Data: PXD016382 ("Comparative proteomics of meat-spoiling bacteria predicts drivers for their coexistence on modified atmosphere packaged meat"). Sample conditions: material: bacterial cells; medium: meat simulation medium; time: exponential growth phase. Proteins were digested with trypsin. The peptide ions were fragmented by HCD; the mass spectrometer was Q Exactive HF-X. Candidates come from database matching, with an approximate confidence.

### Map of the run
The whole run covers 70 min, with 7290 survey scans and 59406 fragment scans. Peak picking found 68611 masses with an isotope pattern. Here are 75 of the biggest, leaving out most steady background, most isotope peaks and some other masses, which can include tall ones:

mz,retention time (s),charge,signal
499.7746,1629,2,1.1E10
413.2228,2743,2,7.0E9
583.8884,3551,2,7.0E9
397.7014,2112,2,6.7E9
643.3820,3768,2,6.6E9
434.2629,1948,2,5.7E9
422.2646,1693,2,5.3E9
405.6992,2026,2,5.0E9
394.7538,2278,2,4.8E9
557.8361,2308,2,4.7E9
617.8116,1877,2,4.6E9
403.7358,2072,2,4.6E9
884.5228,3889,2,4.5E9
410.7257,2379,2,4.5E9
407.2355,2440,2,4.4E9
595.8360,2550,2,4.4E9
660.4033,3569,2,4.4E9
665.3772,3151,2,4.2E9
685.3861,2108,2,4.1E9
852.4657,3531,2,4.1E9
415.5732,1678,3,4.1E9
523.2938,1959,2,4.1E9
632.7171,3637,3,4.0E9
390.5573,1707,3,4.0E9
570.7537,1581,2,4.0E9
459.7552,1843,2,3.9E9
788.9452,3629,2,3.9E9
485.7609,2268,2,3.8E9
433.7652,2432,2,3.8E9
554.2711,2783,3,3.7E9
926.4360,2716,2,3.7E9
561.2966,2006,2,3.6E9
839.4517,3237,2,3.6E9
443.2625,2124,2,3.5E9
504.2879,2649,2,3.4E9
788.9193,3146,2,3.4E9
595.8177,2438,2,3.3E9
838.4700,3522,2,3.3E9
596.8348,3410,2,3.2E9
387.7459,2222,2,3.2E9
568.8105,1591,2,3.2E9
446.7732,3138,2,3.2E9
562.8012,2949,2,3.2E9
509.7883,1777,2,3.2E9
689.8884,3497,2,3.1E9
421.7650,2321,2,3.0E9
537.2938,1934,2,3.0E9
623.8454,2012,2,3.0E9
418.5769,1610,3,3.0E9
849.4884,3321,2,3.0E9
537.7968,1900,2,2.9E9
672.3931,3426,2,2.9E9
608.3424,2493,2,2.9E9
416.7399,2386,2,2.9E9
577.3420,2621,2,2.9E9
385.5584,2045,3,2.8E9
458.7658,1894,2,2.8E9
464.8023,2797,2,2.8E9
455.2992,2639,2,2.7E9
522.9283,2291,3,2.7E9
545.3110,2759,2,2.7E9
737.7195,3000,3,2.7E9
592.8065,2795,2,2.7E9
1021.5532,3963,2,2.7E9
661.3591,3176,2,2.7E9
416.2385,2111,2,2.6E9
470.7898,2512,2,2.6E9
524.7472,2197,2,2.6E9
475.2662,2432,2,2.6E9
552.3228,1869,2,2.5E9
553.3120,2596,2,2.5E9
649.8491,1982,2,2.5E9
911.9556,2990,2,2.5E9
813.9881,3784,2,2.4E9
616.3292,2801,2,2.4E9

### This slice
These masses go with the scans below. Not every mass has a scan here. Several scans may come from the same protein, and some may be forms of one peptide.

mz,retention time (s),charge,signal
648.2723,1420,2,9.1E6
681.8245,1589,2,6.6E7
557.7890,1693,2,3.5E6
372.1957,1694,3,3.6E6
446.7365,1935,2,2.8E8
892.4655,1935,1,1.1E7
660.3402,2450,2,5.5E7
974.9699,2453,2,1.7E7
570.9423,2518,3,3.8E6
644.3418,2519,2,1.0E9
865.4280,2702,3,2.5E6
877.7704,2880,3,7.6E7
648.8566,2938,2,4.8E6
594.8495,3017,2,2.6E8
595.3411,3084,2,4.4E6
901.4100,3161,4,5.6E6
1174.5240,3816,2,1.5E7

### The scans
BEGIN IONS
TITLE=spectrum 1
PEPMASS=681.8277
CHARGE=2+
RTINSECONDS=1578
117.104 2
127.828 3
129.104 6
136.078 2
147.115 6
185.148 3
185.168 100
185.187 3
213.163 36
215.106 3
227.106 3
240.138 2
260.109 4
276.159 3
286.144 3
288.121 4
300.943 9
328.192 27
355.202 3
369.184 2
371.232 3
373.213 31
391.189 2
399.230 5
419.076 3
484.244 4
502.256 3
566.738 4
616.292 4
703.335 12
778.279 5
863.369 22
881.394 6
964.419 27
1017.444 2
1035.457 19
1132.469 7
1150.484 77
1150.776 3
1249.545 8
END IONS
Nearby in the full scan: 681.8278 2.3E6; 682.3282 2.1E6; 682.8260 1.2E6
Peptide: IVDATC[Carbamidomethyl]SNEPEK [90%]
Interpreted peaks: y1-H2O 129.104 | y1 147.115 | a2 185.168 | b2 213.163 | internal VD 215.106 | internal EP 227.106 | y2 276.159 | internal VDA 286.144 | internal DAT 288.121 | b3 328.192 | y3-H2O 355.202 | a4 371.232 | y3 373.213 | b4 399.230 | y4-H2O 484.244 | y4 502.256 | y10-H2O(2+) 566.738 | y6 703.335 | y7 863.369 | y8 964.419 | y9-H2O 1017.444 | y9 1035.457 | y10-H2O 1132.469 | y10 1150.484 | y11 1249.545

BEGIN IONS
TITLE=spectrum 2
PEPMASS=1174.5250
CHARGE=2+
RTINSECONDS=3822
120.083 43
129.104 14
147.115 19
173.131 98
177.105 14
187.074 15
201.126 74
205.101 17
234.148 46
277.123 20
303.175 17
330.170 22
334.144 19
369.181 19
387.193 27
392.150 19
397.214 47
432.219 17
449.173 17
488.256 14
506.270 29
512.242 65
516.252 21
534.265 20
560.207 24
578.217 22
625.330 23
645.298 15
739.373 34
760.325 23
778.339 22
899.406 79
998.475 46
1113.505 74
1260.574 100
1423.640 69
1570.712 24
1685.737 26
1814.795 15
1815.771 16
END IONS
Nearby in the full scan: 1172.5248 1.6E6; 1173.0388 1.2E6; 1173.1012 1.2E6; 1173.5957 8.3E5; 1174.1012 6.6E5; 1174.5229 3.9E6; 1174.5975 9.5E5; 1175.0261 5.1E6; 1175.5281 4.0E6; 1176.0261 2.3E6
Peptide: SLEGFEDFYFDVC[Carbamidomethyl]NLDYSK [99%]
Interpreted peaks: F immonium 120.083 | y1-H2O 129.104 | y1 147.115 | a2 173.131 | internal GF-CO 177.105 | internal EG 187.074 | b2 201.126 | internal GF 205.101 | y2 234.148 | internal FE 277.123 | b3 330.170 | internal EGF 334.144 | b4-H2O 369.181 | b4 387.193 | internal FED 392.150 | y3 397.214 | internal GFED 449.173 | a5 506.270 | y4 512.242 | b5-H2O 516.252 | b5 534.265 | y5 625.330 | b6-H2O 645.298 | y6 739.373 | b7-H2O 760.325 | b7 778.339 | y7 899.406 | y8 998.475 | y9 1113.505 | y10 1260.574 | y11 1423.640 | y12 1570.712 | y13 1685.737 | y14 1814.795

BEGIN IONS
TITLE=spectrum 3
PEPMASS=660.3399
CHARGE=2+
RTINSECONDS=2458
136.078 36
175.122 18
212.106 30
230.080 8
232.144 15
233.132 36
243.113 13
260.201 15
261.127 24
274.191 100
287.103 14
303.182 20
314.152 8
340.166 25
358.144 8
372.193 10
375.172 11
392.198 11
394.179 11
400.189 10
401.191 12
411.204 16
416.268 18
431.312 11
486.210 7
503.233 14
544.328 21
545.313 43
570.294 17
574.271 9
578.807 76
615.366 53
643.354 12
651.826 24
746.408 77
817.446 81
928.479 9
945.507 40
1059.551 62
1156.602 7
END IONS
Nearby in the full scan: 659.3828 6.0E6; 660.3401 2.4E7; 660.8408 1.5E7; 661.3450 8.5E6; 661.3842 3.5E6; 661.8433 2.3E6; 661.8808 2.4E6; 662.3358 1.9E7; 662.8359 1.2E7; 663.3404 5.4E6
Peptide: YPNQAMAQLAGR [99%]
Interpreted peaks: Y immonium 136.078 | y1 175.122 | internal PN 212.106 | y2 232.144 | a2 233.132 | internal NQ 243.113 | b2 261.127 | y3 303.182 | internal NQA 314.152 | internal PNQ 340.166 | b3-NH3 358.144 | b3 375.172 | internal PNQA 411.204 | y4 416.268 | b4-NH3 486.210 | b4 503.233 | y5 544.328 | y11-NH3(2+) 570.294 | b5 574.271 | y11(2+) 578.807 | y6 615.366 | parent-NH3(2+) 651.826 | y7 746.408 | y8 817.446 | y9-NH3 928.479 | y9 945.507 | y10 1059.551 | y11 1156.602

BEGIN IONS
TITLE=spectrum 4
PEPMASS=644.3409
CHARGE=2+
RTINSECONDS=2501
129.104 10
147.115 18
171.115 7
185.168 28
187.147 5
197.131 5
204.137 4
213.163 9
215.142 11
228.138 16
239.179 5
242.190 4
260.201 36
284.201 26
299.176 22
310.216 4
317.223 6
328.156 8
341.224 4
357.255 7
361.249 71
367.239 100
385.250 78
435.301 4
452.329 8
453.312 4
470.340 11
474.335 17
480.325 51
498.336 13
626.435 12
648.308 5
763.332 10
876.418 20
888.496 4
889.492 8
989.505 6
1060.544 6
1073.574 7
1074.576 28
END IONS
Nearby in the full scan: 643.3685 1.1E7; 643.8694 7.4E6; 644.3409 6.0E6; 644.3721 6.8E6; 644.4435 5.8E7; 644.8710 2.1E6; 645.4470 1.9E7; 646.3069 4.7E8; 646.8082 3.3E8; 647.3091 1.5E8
Peptide: LNAILDTDEGAR [90%]
Interpreted peaks: b2 228.138 | b3 299.176 | y6 648.308 | y7 763.332 | y8 876.418 | y9 989.505 | y10 1060.544

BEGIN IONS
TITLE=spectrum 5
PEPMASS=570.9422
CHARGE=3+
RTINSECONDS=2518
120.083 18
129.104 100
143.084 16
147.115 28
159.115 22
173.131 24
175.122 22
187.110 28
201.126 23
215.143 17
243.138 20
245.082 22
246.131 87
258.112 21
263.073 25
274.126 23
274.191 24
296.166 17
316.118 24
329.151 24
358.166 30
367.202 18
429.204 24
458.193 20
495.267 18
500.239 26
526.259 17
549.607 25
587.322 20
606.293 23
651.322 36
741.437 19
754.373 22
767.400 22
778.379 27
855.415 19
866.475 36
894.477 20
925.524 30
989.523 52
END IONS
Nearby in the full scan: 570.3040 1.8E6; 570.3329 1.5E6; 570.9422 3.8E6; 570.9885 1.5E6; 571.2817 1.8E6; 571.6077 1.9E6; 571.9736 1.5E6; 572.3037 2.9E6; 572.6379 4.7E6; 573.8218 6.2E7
Peptide: M[Oxidation]DEAMKPLQSLM[Oxidation]ER [85%]; alternatively MDEAM[Oxidation]KPLQSLM[Oxidation]ER [5%]
Interpreted peaks (top candidate): y1 175.122 | b2 263.073 | y8(2+) 495.267 | parent-CH4SO(3+) 549.607 | y5-CH4SO 587.322 | y5 651.322 | y8-CH4SO 925.524 | y8 989.523

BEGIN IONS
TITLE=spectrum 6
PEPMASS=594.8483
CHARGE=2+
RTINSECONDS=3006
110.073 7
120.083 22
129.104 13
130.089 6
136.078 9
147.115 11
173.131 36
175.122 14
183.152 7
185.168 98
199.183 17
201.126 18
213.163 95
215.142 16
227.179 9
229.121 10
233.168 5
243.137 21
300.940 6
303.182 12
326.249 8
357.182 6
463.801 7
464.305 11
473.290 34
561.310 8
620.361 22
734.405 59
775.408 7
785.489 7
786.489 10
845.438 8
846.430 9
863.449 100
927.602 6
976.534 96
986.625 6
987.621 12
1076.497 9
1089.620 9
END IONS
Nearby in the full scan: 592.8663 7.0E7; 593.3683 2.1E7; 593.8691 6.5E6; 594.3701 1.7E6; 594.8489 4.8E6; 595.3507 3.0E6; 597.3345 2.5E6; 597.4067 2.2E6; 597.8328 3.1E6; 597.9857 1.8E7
Peptide: VLIENFGIQR [99%]
Interpreted peaks: F immonium 120.083 | y1 175.122 | a2 185.168 | internal LI-CO 199.183 | b2 213.163 | internal IE-CO 215.142 | internal LI 227.179 | internal IE 243.137 | y2 303.182 | b3 326.249 | internal IEN 357.182 | y4 473.290 | y5 620.361 | y6 734.405 | y7-H2O 845.438 | y7-NH3 846.430 | y7 863.449 | y8 976.534 | y9 1089.620

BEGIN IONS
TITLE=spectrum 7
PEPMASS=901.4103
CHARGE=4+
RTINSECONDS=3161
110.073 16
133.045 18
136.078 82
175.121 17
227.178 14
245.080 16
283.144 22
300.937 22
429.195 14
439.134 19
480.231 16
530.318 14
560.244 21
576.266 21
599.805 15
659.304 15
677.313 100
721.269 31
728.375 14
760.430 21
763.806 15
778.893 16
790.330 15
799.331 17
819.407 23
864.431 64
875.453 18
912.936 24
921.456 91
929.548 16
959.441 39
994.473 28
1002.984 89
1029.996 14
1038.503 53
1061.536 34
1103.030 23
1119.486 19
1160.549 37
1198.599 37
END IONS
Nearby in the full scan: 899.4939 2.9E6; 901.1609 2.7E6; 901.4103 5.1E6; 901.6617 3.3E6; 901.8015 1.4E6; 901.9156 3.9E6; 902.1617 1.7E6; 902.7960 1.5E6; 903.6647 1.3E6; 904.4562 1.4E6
Peptide: GSFHFTPGQC[Carbamidomethyl]YDEAYNGNTSGIHWDMVNIQR with an M+1 precursor [99%]
Interpreted peaks: H immonium 110.073 | C(cam) immonium 133.045 | Y immonium 136.078 | y1 175.121 | internal DE 245.080 | internal PGQ 283.144 | b4 429.195 | internal C[Carbamidomethyl]YD 439.134 | b9(2+) 480.231 | y4 530.318 | b10(2+) 560.244 | b5 576.266 | y9(2+) 599.805 | b6-H2O 659.304 | b6 677.313 | internal PGQC[Carbamidomethyl]YD 721.269 | y12(2+) 728.375 | y6 760.430 | b13(2+) 763.806 | y13(2+) 778.893 | b14-H2O(2+) 790.330 | b14(2+) 799.331 | y15(2+) 864.431 | y7 875.453 | y16-NH3(2+) 912.936 | y16(2+) 921.456 | b9 959.441 | y17-NH3(2+) 994.473 | y17(2+) 1002.984 | y18-NH3(2+) 1029.996 | y18(2+) 1038.503 | y8 1061.536 | y19(2+) 1103.030 | b10 1119.486 | y20(2+) 1160.549 | y9 1198.599

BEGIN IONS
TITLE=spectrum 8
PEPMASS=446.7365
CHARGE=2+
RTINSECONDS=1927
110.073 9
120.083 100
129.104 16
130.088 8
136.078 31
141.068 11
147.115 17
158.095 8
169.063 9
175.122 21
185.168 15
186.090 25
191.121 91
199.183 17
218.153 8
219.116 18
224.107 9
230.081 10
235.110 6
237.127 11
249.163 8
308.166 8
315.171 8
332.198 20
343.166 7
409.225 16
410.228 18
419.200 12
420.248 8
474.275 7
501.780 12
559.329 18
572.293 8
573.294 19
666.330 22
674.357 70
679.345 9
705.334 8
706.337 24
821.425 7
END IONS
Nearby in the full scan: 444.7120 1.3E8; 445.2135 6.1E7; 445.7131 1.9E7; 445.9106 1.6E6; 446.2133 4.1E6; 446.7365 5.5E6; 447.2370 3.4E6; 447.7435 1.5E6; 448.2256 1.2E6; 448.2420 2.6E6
Peptide: AFDNINAK [99%]
Interpreted peaks: F immonium 120.083 | y1-H2O 129.104 | y1-NH3 130.088 | y1 147.115 | internal NA-CO 158.095 | internal NA 186.090 | a2 191.121 | y2 218.153 | b2 219.116 | internal DN 230.081 | y3-NH3 315.171 | y3 332.198 | internal DNI 343.166 | y5 559.329 | y6 674.357 | y7 821.425

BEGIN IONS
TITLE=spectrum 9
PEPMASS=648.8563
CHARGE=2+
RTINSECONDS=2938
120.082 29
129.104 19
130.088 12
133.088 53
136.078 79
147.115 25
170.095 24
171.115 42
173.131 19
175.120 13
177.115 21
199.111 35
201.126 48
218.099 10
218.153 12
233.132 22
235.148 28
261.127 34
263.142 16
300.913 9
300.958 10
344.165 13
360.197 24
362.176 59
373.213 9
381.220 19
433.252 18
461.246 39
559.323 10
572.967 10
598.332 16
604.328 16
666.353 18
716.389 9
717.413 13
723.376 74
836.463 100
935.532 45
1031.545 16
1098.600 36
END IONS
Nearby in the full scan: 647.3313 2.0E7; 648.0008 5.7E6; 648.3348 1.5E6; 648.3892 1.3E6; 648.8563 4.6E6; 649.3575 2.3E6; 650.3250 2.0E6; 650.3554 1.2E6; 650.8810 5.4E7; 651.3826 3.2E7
Peptide: TPYVIGGLDYAK [99%]
Interpreted peaks: y1-H2O 129.104 | y1-NH3 130.088 | Y immonium 136.078 | y1 147.115 | a2 171.115 | b2 199.111 | y2-NH3 201.126 | y2 218.153 | internal PY-CO 233.132 | internal YV-CO 235.148 | internal PY 261.127 | internal YV 263.142 | b3-H2O 344.165 | internal PYV 360.197 | b3 362.176 | y3 381.220 | a4 433.252 | b4 461.246 | y11(2+) 598.332 | y6 666.353 | y7 723.376 | y8 836.463 | y9 935.532 | y10 1098.600

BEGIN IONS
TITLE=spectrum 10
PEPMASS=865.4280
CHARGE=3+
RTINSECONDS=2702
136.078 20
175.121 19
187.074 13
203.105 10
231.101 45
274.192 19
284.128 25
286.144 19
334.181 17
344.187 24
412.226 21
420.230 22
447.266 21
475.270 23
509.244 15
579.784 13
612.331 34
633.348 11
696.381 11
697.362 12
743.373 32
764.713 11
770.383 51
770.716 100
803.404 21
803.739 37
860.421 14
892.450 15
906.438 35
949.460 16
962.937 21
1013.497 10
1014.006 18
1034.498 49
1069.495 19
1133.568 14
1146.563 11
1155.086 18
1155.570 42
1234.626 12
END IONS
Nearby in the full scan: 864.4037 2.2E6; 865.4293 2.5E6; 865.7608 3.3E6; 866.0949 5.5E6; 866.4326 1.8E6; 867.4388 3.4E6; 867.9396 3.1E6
Peptide: ADVPADKN[Deamidated]GIYSQTVQYMHSNVR [70%]; alternatively ADVPADKNGIYSQ[Deamidated]TVQYMHSNVR [5%]
Interpreted peaks (top candidate): Y immonium 136.078 | y1 175.121 | b2 187.074 | y2 274.192 | internal PAD 284.128 | b3 286.144 | internal GIY 334.181 | internal PADK 412.226 | y4 475.270 | y8-NH3(2+) 509.244 | y5 612.331 | b7 697.362 | y6 743.373 | y20(3+) 770.383 | y20(3+) isotope 770.716 | y21(3+) 803.404 | y21(3+) isotope 803.739 | y7 906.438 | y16(2+) 949.460 | y8 1034.498 | y9 1133.568 | y20-NH3(2+) 1146.563 | y10 1234.626

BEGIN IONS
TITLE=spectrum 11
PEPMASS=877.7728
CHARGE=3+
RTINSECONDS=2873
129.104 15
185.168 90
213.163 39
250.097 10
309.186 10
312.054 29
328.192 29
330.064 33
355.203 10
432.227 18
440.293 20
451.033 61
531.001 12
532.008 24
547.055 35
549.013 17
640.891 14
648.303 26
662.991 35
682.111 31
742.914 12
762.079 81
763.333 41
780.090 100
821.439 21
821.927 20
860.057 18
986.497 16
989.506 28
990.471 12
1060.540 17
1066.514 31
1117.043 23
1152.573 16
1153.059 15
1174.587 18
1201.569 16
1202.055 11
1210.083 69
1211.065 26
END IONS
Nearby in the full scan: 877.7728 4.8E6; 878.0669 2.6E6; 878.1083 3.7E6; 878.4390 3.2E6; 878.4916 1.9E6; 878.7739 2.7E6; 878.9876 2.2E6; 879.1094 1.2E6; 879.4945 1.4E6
Against scan 4, the neutral mass is about 1343.63 Da heavier. Recurring here: that scan's y6, y7, y9 and y10.
Peptide: IVDATC[Carbamidomethyl]SNEPEKLNAILDTDEGAR [99%]
Interpreted peaks: a2 185.168 | b2 213.163 | b3 328.192 | internal PEK 355.203 | y4 432.227 | y6 648.303 | y7 763.333 | y15(2+) 821.439 | y18(2+) 986.497 | y9 989.506 | y10 1060.540 | y19(2+) 1066.514 | y20(2+) 1117.043 | y11 1174.587 | y22-NH3(2+) 1201.569 | y22(2+) 1210.083

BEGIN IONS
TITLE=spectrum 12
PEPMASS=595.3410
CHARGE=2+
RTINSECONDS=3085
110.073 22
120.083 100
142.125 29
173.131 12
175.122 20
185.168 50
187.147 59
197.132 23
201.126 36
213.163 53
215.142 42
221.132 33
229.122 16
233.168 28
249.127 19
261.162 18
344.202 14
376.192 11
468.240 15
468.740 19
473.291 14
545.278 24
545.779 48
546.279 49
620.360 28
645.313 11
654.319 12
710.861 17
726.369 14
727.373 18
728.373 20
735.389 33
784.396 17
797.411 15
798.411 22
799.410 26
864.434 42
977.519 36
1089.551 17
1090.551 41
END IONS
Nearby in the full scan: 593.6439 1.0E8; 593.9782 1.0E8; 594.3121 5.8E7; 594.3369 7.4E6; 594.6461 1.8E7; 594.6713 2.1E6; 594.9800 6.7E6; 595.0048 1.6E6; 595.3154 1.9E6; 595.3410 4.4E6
Relative to scan 6, this peptide measures about 0.99 Da heavier. Shared peaks include that scan's b2, y1, y4 and y5. Shifted by that mass: that scan's y6 to 735.389, y7 to 864.434, y8 to 977.519.
Peptide: VLIEN[Deamidated]FGIQR [99%]
Interpreted peaks: F immonium 120.083 | y1 175.122 | a2 185.168 | b2 213.163 | y4 473.291 | y5 620.360 | y6 735.389 | y7 864.434 | y8 977.519

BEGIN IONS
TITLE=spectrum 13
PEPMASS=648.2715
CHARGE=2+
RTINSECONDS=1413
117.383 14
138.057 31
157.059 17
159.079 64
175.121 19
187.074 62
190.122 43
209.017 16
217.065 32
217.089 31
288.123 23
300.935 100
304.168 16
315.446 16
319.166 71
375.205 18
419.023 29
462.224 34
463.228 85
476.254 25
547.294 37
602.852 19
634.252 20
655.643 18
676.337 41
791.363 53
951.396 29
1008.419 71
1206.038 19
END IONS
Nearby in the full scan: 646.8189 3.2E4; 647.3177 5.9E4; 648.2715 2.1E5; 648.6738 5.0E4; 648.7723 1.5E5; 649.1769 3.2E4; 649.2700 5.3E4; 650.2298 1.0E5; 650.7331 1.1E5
Peptide: DATGC[Carbamidomethyl]DEATAER [99%]
Interpreted peaks: a2 159.079 | y1 175.121 | b2 187.074 | b3 288.123 | y2 304.168 | y3 375.205 | y4 476.254 | y5 547.294 | y6 676.337 | y7 791.363 | y8 951.396 | y9 1008.419

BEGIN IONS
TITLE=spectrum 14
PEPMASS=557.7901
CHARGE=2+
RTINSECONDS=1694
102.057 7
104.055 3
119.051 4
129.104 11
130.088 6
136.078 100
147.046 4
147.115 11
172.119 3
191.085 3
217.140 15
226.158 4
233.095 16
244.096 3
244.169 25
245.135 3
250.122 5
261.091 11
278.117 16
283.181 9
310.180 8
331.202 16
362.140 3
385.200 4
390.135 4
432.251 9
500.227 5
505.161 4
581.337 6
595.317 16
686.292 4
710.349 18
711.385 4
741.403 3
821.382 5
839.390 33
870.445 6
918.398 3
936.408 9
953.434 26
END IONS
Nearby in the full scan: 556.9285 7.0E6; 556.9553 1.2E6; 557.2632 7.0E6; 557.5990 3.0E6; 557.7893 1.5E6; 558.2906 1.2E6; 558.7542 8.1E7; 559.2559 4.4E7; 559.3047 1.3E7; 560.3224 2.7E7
Peptide: MIEHLNTEK [90%]
Interpreted peaks: M immonium 104.055 | y1-NH3 130.088 | y1 147.115 | a2 217.140 | b2 245.135 | y6 741.403 | b7-H2O 821.382 | y7 870.445

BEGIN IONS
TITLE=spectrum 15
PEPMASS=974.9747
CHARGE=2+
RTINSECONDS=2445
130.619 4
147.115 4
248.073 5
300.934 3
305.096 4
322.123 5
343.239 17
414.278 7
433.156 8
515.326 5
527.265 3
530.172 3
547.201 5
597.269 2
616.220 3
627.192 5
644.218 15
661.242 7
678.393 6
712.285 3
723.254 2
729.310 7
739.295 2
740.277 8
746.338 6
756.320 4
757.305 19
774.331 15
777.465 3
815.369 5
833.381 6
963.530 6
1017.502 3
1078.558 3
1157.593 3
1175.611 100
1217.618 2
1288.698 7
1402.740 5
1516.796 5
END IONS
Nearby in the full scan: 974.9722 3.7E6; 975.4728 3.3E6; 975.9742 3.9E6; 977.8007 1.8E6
Peptide: C[Carbamidomethyl]SGQNNIPDGEVYTAPVK [99%]
Interpreted peaks: y1 147.115 | b2 248.073 | b3 305.096 | y3 343.239 | y4 414.278 | b4 433.156 | y5 515.326 | b5-NH3 530.172 | b5 547.201 | b6-NH3 644.218 | b6 661.242 | y6 678.393 | a7 746.338 | b7-H2O 756.320 | b7-NH3 757.305 | b7 774.331 | y7 777.465 | y9 963.530 | y10 1078.558 | y11-H2O 1157.593 | y11 1175.611 | y12 1288.698 | y13 1402.740 | y14 1516.796

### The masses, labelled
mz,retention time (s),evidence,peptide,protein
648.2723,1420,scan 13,DATGC[Carbamidomethyl]DEATAER,murQ
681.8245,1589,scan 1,IVDATC[Carbamidomethyl]SNEPEK,Aminopeptidase (A0A1D2L015)
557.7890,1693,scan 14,MIEHLNTEK,murQ
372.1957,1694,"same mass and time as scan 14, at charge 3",MIEHLNTEK,murQ
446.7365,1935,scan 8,AFDNINAK,Aminopeptidase (A0A1D2L015)
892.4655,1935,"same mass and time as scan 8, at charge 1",AFDNINAK,Aminopeptidase (A0A1D2L015)
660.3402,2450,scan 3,YPNQAMAQLAGR,Aminopeptidase (A0A1D2L015)
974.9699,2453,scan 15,C[Carbamidomethyl]SGQNNIPDGEVYTAPVK,Aminopeptidase (A0A1D2L015)
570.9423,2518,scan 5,M[Oxidation]DEAMKPLQSLM[Oxidation]ER (site uncertain),Aminopeptidase (A0A1D2L015)
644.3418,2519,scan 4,LNAILDTDEGAR,Aminopeptidase (A0A1D2L015)
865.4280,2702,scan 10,ADVPADKN[Deamidated]GIYSQTVQYMHSNVR (uncertain),"Aminopeptidase (A0A1D2L015), if the peptide is right"
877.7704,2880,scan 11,IVDATC[Carbamidomethyl]SNEPEKLNAILDTDEGAR,Aminopeptidase (A0A1D2L015)
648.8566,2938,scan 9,TPYVIGGLDYAK,murQ
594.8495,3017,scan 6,VLIENFGIQR,Aminopeptidase (A0A1D2L015)
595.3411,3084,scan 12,VLIEN[Deamidated]FGIQR,Aminopeptidase (A0A1D2L015)
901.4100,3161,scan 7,GSFHFTPGQC[Carbamidomethyl]YDEAYNGNTSGIHWDMVNIQR with an M+1 precursor,Aminopeptidase (A0A1D2L015)
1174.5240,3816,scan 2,SLEGFEDFYFDVC[Carbamidomethyl]NLDYSK,Aminopeptidase (A0A1D2L015)

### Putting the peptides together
- Scans 1, 2, 3, 4, 5, 6, 7, 8, 11, 12 and 15: 10 peptides of Aminopeptidase (BTBSAS_200005, A0A1D2L015). These scans cover residues 26-35, 96-103, 137-181, 206-223, 255-278 and 306-336 of its 371 residues. Scan 10 may belong here too.
- Scans 9, 13 and 14: 3 peptides of N-acetylmuramic acid 6-phosphate etherase (murQ, A0A1D2KD16). These scans cover residues 1-9, 143-154 and 243-254 of its 297 residues.